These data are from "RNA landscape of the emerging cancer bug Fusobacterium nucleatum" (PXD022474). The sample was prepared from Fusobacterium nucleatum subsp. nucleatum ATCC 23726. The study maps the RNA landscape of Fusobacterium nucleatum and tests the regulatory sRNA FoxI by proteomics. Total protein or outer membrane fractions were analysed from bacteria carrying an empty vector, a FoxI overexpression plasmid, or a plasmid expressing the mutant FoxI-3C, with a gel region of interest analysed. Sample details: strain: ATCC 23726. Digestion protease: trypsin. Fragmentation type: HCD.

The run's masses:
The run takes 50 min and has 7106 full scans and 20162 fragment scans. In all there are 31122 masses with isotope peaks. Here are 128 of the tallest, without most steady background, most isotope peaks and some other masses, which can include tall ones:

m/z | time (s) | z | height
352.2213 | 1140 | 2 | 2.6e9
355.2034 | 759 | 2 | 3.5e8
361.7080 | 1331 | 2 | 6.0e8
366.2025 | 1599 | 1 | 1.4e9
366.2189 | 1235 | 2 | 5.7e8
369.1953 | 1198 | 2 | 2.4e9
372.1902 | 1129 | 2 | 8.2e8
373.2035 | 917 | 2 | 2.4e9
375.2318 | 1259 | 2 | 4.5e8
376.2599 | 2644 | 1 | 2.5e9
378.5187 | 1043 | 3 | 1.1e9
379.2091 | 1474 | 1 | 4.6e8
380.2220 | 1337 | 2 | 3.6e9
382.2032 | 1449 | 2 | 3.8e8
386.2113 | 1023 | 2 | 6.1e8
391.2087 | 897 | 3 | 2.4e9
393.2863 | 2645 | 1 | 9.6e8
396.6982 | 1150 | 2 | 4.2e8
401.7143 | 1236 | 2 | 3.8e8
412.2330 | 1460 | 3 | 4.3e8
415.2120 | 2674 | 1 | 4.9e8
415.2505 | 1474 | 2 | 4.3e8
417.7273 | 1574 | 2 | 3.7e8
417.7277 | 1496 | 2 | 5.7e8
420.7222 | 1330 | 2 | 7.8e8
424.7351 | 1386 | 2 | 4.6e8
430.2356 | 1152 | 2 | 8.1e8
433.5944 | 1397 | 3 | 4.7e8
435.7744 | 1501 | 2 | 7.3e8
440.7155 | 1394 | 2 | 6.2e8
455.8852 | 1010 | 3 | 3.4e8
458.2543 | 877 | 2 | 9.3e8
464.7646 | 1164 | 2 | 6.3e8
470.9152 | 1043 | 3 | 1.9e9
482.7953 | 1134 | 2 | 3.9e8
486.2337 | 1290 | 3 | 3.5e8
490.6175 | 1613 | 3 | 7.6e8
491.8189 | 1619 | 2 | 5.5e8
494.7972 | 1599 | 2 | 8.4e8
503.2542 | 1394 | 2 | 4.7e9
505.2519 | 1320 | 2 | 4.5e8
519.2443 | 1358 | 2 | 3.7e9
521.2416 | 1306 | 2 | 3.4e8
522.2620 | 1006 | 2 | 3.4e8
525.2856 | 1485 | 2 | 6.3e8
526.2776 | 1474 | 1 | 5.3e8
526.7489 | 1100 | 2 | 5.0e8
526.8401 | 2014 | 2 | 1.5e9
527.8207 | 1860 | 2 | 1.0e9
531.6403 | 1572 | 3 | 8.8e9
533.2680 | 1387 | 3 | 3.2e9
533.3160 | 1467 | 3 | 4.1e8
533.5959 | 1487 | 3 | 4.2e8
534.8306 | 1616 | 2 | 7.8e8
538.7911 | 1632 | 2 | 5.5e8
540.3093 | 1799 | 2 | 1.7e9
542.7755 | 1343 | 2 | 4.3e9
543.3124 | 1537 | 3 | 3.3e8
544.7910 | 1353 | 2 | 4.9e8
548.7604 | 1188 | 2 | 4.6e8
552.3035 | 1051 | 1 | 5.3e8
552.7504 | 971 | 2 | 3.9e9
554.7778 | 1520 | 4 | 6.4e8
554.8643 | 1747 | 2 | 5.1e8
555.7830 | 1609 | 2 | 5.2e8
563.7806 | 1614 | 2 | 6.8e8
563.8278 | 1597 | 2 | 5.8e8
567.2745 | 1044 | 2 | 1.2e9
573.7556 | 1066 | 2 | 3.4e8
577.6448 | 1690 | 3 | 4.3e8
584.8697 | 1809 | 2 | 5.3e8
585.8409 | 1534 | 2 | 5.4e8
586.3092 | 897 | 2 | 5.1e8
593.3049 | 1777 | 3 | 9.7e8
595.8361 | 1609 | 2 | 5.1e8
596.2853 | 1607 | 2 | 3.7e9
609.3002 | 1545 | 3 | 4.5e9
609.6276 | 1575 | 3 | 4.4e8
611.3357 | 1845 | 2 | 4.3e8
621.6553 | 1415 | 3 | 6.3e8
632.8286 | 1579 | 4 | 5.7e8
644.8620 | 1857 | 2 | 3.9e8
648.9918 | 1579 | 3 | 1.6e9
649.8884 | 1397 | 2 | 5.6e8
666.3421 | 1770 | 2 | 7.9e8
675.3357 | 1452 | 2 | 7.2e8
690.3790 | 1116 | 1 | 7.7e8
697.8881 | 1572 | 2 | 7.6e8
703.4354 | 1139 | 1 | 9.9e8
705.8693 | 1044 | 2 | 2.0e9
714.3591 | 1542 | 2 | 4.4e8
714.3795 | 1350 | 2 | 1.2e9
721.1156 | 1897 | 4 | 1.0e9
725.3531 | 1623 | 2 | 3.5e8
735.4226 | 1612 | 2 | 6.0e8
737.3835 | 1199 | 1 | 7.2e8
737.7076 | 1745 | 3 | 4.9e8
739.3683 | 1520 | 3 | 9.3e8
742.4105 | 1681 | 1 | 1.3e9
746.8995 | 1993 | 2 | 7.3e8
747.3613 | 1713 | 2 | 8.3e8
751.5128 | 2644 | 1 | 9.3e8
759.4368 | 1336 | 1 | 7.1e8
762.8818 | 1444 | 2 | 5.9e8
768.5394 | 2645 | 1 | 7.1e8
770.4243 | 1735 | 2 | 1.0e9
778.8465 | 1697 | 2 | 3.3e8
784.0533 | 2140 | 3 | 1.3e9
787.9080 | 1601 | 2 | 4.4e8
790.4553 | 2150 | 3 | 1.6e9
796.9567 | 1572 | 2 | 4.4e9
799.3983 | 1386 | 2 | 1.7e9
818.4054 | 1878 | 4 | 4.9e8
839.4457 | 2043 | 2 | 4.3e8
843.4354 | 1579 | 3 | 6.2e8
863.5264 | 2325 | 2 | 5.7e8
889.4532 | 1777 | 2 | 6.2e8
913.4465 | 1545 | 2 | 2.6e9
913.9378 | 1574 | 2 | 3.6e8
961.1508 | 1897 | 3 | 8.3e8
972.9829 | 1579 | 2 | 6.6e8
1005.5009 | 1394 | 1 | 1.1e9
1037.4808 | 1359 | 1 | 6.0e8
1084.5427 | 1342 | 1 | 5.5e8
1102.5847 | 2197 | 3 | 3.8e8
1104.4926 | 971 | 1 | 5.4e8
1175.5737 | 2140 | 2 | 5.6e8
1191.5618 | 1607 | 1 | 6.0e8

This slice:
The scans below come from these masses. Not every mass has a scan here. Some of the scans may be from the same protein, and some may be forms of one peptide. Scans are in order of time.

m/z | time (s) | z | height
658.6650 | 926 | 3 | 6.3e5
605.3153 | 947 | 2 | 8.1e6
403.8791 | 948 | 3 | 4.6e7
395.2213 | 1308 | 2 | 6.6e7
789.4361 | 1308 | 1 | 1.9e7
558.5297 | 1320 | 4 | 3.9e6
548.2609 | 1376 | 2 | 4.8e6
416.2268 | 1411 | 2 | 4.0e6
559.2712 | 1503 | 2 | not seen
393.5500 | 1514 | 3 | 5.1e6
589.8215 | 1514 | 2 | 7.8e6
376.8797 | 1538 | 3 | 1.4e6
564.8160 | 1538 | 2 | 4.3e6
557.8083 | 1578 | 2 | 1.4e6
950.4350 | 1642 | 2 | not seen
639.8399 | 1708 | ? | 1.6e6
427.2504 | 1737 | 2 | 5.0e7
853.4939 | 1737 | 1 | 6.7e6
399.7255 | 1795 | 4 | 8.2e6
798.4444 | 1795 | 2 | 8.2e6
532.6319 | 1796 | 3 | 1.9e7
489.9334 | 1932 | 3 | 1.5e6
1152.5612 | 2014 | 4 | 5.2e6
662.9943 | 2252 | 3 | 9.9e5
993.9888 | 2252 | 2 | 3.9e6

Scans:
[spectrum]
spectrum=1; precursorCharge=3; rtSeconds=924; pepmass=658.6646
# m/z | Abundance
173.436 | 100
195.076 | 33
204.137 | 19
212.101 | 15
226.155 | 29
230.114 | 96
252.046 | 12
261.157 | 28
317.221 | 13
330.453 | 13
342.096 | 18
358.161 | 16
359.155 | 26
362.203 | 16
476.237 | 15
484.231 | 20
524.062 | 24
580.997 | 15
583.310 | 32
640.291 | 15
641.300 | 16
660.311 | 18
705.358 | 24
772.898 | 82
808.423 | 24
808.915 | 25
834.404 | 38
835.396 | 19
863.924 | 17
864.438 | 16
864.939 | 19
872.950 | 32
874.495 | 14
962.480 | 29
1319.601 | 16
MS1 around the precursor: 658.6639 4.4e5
Interpretation: TQEAPKEEVKETQNTNK
Confidence: very high
From: Phosphoenolpyruvate-dependent sugar phosphotransferase system, EIIA 2 (fruA, D5RB98)
What each peak is:
261.157  y2
362.203  y3
476.237  y4
705.358  y6
834.404  y7
962.480  y8
772.898  y13++
808.423  y14++
872.950  y15++
230.114  b2
359.155  b3
863.924  y15-H2O++
864.438  y15-NH3++
212.101  b2-H2O
226.155  internal PK
358.161  internal EEV
583.310  internal PKEEV
864.939  y15-NH3++ isotope

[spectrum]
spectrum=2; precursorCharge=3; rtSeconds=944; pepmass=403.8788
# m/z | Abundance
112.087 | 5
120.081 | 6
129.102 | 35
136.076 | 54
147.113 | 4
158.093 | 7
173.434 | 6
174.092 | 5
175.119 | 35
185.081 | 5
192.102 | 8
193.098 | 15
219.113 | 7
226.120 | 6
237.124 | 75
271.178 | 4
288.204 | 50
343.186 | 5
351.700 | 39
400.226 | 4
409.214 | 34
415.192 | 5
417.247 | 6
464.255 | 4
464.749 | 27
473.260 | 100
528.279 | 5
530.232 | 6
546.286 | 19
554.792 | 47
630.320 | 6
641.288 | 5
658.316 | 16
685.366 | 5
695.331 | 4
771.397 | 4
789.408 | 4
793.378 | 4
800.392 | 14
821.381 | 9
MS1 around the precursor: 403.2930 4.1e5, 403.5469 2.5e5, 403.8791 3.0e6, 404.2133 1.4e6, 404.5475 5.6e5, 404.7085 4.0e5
Interpretation: TYKDREELR
Confidence: very high
From: ABC transporter, solute-binding protein (HMPREF0397_0121, D5RA86)
What each peak is:
175.119  y1
288.204  y2
417.247  y3
546.286  y4
351.700  y5++
409.214  y6++
473.260  y7++
554.792  y8++
793.378  b6
158.093  y1-NH3
271.178  y2-NH3
528.279  y4-H2O
685.366  y5-NH3
343.186  y5-NH3++
800.392  y6-NH3
464.255  y7-H2O++
464.749  y7-NH3++
237.124  a2
415.192  internal REE
112.087  imm R-NH3
136.076  imm Y

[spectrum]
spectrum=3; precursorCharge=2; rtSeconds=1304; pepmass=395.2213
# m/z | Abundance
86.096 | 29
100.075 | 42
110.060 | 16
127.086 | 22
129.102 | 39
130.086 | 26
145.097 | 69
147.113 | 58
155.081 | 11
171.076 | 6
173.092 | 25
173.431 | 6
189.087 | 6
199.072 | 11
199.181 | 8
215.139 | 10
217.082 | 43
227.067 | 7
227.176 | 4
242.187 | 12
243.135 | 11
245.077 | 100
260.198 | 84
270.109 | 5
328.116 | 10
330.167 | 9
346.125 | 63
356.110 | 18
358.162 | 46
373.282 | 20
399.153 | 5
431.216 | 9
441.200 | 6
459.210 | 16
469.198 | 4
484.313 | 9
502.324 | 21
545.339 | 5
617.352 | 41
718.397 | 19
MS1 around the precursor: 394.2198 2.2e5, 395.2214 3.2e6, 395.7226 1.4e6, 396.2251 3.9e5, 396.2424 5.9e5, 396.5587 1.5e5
Interpretation: ATDEILK
Confidence: very high
From: ABC transporter, solute-binding protein (HMPREF0397_0121, D5RA86)
What each peak is:
147.113  y1
260.198  y2
373.282  y3
502.324  y4
617.352  y5
718.397  y6
173.092  b2
129.102  y1-H2O
130.086  y1-NH3
242.187  y2-H2O
484.313  y4-H2O
155.081  b2-H2O
270.109  b3-H2O
399.153  b4-H2O
145.097  a2
189.087  internal TD-CO
199.072  internal TD-H2O
199.181  internal IL-CO
215.139  internal EI-CO
217.082  internal TD
227.067  internal DE-H2O
227.176  internal IL
243.135  internal EI
245.077  internal DE
328.116  internal TDE-H2O
346.125  internal TDE
358.162  internal DEI
459.210  internal TDEI
86.096  imm L/I

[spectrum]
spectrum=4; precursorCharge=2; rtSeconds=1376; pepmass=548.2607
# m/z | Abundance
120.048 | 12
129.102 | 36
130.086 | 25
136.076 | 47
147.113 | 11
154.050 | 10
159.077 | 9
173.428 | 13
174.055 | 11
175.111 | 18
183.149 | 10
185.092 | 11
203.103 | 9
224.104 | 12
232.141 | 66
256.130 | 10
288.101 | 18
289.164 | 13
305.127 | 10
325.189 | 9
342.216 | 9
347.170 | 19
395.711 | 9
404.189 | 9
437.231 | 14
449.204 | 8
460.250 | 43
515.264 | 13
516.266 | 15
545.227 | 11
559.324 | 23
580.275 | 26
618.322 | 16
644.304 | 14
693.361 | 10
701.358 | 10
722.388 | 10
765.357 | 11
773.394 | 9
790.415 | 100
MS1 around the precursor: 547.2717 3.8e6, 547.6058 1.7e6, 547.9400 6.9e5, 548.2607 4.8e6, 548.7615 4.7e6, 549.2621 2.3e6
Interpretation: ASM(+15.99)PINW(+3.99)EK
Confidence: high
From: ABC transporter, solute-binding protein (HMPREF0397_0121, D5RA86)
What each peak is:
147.113  y1
580.275  y4
693.361  y5
790.415  y6
395.711  y6++
159.077  b2
129.102  y1-H2O
130.086  y1-NH3
449.204  y3-NH3
773.394  y6-NH3
288.101  b3-H2O
516.266  precursor-CH4SO++
325.189  internal PIN
515.264  internal PINW(+3.99)
644.304  internal PINW(+3.99)E

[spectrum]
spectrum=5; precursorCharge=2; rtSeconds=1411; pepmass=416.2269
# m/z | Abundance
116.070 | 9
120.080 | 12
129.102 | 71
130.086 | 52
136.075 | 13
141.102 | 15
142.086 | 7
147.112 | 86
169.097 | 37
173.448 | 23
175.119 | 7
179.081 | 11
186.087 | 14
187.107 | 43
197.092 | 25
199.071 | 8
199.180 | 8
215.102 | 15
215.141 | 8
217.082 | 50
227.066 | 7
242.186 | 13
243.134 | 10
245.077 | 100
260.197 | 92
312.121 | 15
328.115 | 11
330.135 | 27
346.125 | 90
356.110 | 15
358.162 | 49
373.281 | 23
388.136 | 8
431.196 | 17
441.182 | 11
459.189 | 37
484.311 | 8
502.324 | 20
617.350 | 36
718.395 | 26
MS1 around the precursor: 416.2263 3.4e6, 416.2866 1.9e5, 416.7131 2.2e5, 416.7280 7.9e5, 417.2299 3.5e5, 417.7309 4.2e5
Relative to scan 3, the neutral mass is about 42.01 Da heavier. Recurring here: that scan's y1, y2, y3, y4, y5 and y6. Moved by the same mass: scan 3's b2 to 215.102.
Interpretation: (+42.01)-ATDEILK
Confidence: high
From: ABC transporter, solute-binding protein (HMPREF0397_0121, D5RA86)
What each peak is:
147.112  y1
260.197  y2
373.281  y3
502.324  y4
617.350  y5
718.395  y6
215.102  b2
330.135  b3
129.102  y1-H2O
130.086  y1-NH3
242.186  y2-H2O
484.311  y4-H2O
197.092  b2-H2O
312.121  b3-H2O
187.107  a2
199.071  internal TD-H2O
215.141  internal EI-CO
217.082  internal TD
227.066  internal DE-H2O
243.134  internal EI
245.077  internal DE
328.115  internal TDE-H2O
346.125  internal TDE
358.162  internal DEI

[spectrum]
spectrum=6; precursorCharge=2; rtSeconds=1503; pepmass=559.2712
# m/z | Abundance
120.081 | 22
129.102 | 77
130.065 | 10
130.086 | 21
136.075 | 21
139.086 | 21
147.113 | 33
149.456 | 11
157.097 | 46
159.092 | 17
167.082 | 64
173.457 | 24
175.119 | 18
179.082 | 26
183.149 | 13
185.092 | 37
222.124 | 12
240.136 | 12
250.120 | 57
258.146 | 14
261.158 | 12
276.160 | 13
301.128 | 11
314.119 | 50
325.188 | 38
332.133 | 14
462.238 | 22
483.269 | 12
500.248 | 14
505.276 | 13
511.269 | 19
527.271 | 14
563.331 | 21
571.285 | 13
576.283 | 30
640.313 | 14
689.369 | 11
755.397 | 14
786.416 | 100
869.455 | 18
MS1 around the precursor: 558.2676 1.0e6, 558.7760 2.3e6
Interpretation: (+26.02)-ASM(+15.99)PINWEK
Confidence: high
From: ABC transporter, solute-binding protein (HMPREF0397_0121, D5RA86)
What each peak is:
147.113  y1
276.160  y2
462.238  y3
576.283  y4
689.369  y5
786.416  y6
185.092  b2
332.133  b3
129.102  y1-H2O
130.086  y1-NH3
258.146  y2-H2O
869.455  y7-CH4SO
167.082  b2-H2O
314.119  b3-H2O
157.097  a2
325.188  internal PIN
511.269  internal PINW
640.313  internal PINWE
159.092  imm W

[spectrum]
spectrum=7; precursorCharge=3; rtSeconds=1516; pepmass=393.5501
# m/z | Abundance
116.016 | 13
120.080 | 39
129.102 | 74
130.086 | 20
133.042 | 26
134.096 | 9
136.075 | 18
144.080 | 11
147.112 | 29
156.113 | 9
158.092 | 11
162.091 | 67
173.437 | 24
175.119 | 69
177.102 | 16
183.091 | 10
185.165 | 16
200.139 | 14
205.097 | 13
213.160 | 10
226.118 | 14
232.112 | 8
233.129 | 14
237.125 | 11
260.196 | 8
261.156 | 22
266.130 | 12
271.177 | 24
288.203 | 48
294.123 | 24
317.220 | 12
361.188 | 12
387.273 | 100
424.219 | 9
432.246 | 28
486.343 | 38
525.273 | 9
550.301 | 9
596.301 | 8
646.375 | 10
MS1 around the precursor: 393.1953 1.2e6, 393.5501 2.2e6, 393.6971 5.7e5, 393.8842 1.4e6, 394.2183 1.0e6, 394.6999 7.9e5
Interpretation: AKGFEC(+57.02)VVLR
Confidence: very high
From: 4-phosphoerythronate dehydrogenase (pdxB, D5RE86)
What each peak is:
175.119  y1
288.203  y2
387.273  y3
486.343  y4
646.375  y5
200.139  b2
158.092  y1-NH3
271.177  y2-NH3
120.080  b3-H2O++
133.042  imm C(cam)

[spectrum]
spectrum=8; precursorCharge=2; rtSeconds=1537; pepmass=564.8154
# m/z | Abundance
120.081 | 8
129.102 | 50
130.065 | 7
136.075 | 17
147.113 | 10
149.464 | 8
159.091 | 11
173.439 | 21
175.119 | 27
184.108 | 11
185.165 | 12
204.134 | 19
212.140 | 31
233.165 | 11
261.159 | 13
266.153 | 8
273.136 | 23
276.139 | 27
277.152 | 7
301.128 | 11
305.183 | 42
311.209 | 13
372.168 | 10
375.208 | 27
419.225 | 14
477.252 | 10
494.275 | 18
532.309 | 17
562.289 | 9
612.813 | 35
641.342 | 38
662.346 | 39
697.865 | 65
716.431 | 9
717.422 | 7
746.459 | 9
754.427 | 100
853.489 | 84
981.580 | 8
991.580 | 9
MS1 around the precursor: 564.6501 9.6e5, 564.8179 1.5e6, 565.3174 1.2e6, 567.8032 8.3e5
Interpretation: M(+15.99)KVLFYGVR
Confidence: very high
From: 4-phosphoerythronate dehydrogenase (pdxB, D5RE86)
What each peak is:
175.119  y1
494.275  y4
641.342  y5
754.427  y6
853.489  y7
981.580  y8
276.139  b2
375.208  b3
477.252  y4-NH3
212.140  b2-CH4SO
311.209  b3-CH4SO
419.225  b7-H2O++
233.165  internal LF-CO
261.159  internal LF
120.081  imm F
136.075  imm Y

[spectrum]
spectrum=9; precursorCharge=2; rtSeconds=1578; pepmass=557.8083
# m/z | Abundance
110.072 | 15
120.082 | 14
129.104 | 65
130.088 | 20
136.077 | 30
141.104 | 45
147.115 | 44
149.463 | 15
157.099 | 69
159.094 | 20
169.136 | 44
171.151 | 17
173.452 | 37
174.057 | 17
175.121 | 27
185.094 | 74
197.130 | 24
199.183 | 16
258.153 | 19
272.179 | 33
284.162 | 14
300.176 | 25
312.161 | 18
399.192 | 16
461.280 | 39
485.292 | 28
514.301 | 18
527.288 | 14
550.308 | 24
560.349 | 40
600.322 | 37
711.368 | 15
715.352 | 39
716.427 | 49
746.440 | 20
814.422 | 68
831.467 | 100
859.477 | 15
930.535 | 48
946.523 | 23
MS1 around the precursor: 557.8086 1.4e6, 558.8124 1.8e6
Interpretation: SPVDGVVSNLK
Confidence: very high
From: Efflux transporter, RND family, MFP subunit (HMPREF0397_1343, D5RDQ8)
What each peak is:
147.115  y1
461.280  y4
560.349  y5
716.427  y7
831.467  y8
930.535  y9
514.301  y10++
185.094  b2
284.162  b3
399.192  b4
129.104  y1-H2O
130.088  y1-NH3
157.099  a2
169.136  internal PV-CO
197.130  internal PV
312.161  internal PVD

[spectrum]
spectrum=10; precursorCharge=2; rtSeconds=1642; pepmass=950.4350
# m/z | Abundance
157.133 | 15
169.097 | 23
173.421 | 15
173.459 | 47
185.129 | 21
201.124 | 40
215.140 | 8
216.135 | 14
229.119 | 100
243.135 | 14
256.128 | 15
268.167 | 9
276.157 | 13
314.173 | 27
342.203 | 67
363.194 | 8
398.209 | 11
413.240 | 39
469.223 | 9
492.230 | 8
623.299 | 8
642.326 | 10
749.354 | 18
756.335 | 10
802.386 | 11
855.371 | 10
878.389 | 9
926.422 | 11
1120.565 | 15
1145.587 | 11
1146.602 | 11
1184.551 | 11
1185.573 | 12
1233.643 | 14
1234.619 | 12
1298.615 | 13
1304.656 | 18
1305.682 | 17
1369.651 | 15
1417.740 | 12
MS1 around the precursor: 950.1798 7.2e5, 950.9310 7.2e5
Interpretation: none found

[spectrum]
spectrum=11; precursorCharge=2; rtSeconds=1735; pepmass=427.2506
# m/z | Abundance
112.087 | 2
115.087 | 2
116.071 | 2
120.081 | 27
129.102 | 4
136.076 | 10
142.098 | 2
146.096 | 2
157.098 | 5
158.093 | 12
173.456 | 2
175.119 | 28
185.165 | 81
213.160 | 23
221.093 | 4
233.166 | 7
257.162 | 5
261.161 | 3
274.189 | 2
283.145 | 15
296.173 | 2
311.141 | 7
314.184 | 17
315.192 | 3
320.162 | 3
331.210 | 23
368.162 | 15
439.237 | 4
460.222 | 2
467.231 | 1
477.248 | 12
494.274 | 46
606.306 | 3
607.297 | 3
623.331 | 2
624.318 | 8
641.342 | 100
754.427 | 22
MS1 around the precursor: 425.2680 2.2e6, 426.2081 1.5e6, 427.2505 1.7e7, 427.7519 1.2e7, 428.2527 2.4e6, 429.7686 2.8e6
Against scan 8, the neutral mass is about 275.13 Da lighter. Recurring here: scan 8's y1, y4, y5 and y6.
Interpretation: VLFYGVR
Confidence: very high
From: 4-phosphoerythronate dehydrogenase (pdxB, D5RE86)
What each peak is:
175.119  y1
274.189  y2
331.210  y3
494.274  y4
641.342  y5
754.427  y6
213.160  b2
158.093  y1-NH3
257.162  y2-NH3
314.184  y3-NH3
477.248  y4-NH3
624.318  y5-NH3
185.165  a2
129.102  internal GV-CO
157.098  internal GV
221.093  internal YG
233.166  internal LF-CO
261.161  internal LF
283.145  internal FY-CO
311.141  internal FY
320.162  internal YGV
368.162  internal FYG
467.231  internal FYGV
112.087  imm R-NH3
120.081  imm F
136.076  imm Y

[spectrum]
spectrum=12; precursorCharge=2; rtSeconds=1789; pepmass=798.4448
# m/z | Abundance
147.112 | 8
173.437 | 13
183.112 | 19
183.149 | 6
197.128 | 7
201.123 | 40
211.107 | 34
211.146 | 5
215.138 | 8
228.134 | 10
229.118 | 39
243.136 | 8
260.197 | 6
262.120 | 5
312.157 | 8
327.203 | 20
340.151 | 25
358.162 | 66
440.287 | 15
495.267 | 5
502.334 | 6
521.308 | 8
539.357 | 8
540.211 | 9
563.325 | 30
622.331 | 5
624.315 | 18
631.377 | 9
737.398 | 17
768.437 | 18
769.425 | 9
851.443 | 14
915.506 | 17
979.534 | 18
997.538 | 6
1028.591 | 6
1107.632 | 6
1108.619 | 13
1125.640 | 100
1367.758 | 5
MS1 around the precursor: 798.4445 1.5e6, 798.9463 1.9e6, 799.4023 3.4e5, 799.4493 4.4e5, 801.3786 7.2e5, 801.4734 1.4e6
Interpretation: EVEIPLFHELNKK
Confidence: very high
From: 4-phosphoerythronate dehydrogenase (pdxB, D5RE86)
What each peak is:
147.112  y1
502.334  y4
631.377  y5
768.437  y6
915.506  y7
1028.591  y8
1125.640  y9
563.325  y9++
1367.758  y11
229.118  b2
358.162  b3
1107.632  y9-H2O
1108.619  y9-NH3
211.107  b2-H2O
340.151  b3-H2O
201.123  a2
183.149  internal IP-CO
211.146  internal IP
215.138  internal EI-CO
228.134  internal LN
243.136  internal EI
624.315  internal PLFHE
737.398  internal PLFHEL

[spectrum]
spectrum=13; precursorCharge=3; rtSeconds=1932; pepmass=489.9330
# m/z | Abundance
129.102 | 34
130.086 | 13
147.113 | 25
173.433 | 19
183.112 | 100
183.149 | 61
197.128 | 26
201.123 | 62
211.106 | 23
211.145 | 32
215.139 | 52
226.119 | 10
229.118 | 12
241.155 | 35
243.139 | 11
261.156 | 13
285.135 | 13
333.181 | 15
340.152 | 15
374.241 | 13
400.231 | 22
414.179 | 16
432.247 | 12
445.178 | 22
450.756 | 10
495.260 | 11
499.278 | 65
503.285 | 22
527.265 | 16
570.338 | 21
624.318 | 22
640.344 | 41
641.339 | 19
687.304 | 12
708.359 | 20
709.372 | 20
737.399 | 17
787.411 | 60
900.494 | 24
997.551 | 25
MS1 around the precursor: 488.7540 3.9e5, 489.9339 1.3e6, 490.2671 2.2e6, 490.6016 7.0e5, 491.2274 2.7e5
Against scan 12, the neutral mass is about 128.10 Da lighter. Shared peaks include scan 12's b2 and y1. Shifted by that mass: scan 12's y4 to 374.241 (y3 here), y5 to 503.285 (y4 here), y6 to 640.344 (y5 here), y7 to 787.411 (y6 here), y8 to 900.494 (y7 here).
Interpretation: EVEIPLFHELNK
Confidence: very high
From: 4-phosphoerythronate dehydrogenase (pdxB, D5RE86)
What each peak is:
147.113  y1
261.156  y2
374.241  y3
503.285  y4
640.344  y5
787.411  y6
900.494  y7
450.756  y7++
997.551  y8
499.278  y8++
229.118  b2
129.102  y1-H2O
130.086  y1-NH3
243.139  y4-H2O++
211.106  b2-H2O
340.152  b3-H2O
201.123  a2
183.149  internal IP-CO
211.145  internal IP
285.135  internal FH
414.179  internal FHE
527.265  internal LFHE
624.318  internal PLFHE
737.399  internal PLFHEL

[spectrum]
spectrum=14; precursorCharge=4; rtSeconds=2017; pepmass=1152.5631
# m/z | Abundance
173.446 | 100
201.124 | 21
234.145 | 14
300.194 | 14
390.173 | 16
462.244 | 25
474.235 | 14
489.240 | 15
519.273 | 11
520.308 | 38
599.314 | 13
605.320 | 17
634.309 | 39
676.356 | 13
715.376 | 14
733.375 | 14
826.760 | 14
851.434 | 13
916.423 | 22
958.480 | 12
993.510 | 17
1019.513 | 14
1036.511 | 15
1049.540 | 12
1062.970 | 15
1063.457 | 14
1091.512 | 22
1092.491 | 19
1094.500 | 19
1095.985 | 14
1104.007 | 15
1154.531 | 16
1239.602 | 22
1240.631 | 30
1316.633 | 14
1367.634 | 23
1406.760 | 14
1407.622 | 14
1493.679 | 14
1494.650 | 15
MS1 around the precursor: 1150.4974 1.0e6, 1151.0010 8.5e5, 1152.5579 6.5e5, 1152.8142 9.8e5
Interpretation: none found

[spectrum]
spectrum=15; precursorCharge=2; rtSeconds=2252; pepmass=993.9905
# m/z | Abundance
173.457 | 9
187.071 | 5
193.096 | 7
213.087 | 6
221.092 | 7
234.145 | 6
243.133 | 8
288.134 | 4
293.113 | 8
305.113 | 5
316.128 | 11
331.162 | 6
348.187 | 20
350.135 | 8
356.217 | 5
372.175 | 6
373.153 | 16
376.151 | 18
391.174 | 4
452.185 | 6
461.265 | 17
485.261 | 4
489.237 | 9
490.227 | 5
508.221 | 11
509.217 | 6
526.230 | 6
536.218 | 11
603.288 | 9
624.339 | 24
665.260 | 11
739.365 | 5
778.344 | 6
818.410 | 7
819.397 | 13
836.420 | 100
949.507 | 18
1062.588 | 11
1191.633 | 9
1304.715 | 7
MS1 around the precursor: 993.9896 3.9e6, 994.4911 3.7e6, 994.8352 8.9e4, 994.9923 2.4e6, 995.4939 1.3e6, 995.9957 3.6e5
Interpretation: EGFGYELELIPDYLNSK
Confidence: very high
From: 4-phosphoerythronate dehydrogenase (pdxB, D5RE86)
What each peak is:
234.145  y2
348.187  y3
624.339  y5
739.365  y6
836.420  y7
949.507  y8
1062.588  y9
1191.633  y10
1304.715  y11
187.071  b2
331.162  y3-NH3
818.410  y7-H2O
819.397  y7-NH3
316.128  b3-H2O
373.153  b4-H2O
536.218  b5-H2O
665.260  b6-H2O
778.344  b7-H2O
193.096  internal GY-CO
213.087  internal PD
221.092  internal GY
243.133  internal EL
293.113  internal YE
350.135  internal GYE
356.217  internal LEL
372.175  internal ELE
376.151  internal PDY
485.261  internal ELEL
489.237  internal IPDY

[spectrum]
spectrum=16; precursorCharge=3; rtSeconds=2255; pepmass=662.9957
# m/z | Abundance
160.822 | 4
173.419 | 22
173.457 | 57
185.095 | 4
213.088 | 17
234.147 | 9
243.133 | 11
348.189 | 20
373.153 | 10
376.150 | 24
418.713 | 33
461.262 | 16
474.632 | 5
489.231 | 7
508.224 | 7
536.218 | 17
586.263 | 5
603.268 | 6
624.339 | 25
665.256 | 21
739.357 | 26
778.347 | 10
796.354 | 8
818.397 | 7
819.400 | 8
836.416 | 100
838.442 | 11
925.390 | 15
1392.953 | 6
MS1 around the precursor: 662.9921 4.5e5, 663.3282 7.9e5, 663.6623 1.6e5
The same neutral mass as scan 15, in a different charge state and at about the same time. Shared peaks include that scan's y2, y3, y5, y6 and y7.
Interpretation: EGFGYELELIPDYLNSK
Confidence: high
From: 4-phosphoerythronate dehydrogenase (pdxB, D5RE86)
What each peak is:
234.147  y2
348.189  y3
624.339  y5
739.357  y6
836.416  y7
418.713  y7++
796.354  b7
925.390  b8
818.397  y7-H2O
819.400  y7-NH3
373.153  b4-H2O
536.218  b5-H2O
665.256  b6-H2O
778.347  b7-H2O
185.095  internal PD-CO
213.088  internal PD
243.133  internal EL
376.150  internal PDY

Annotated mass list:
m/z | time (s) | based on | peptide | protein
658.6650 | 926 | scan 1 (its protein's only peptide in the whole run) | TQEAPKEEVKETQNTNK | fruA (rests on one peptide)
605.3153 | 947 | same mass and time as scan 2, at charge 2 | TYKDREELR | ABC transporter, solute-binding protein (D5RA86)
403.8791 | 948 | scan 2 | TYKDREELR | ABC transporter, solute-binding protein (D5RA86)
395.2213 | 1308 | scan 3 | ATDEILK | ABC transporter, solute-binding protein (D5RA86)
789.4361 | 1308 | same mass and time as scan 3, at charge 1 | ATDEILK | ABC transporter, solute-binding protein (D5RA86)
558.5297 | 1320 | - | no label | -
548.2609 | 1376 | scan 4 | ASM(+15.99)PINW(+3.99)EK | ABC transporter, solute-binding protein (D5RA86)
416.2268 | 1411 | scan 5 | (+42.01)-ATDEILK | ABC transporter, solute-binding protein (D5RA86)
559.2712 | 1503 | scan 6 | (+26.02)-ASM(+15.99)PINWEK | ABC transporter, solute-binding protein (D5RA86)
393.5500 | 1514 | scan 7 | AKGFEC(+57.02)VVLR | pdxB
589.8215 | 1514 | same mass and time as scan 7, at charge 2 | AKGFEC(+57.02)VVLR | pdxB
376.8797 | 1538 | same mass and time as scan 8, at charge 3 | M(+15.99)KVLFYGVR | pdxB
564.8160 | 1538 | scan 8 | M(+15.99)KVLFYGVR | pdxB
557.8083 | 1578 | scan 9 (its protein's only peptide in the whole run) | SPVDGVVSNLK | Efflux transporter, RND family, MFP subunit (D5RDQ8) (rests on one peptide)
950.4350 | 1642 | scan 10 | no label | -
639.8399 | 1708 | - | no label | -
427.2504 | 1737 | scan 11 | VLFYGVR | pdxB
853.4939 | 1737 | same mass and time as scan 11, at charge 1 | VLFYGVR | pdxB
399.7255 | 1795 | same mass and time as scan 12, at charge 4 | EVEIPLFHELNKK | pdxB
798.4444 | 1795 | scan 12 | EVEIPLFHELNKK | pdxB
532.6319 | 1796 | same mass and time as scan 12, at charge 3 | EVEIPLFHELNKK | pdxB
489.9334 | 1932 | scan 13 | EVEIPLFHELNK | pdxB
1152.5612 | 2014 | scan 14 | no label | -
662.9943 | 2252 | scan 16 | EGFGYELELIPDYLNSK | pdxB
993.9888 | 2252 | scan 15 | EGFGYELELIPDYLNSK | pdxB

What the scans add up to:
- Scans 2, 3, 4, 5 and 6: 3 peptides of ABC transporter, solute-binding protein (HMPREF0397_0121, D5RA86). These scans cover residues 317-341 of its 352 residues.
- Scans 7, 8, 11, 12, 13, 15 and 16: 6 peptides of 4-phosphoerythronate dehydrogenase (pdxB, D5RE86). These scans cover residues 1-39 and 45-54 of its 338 residues.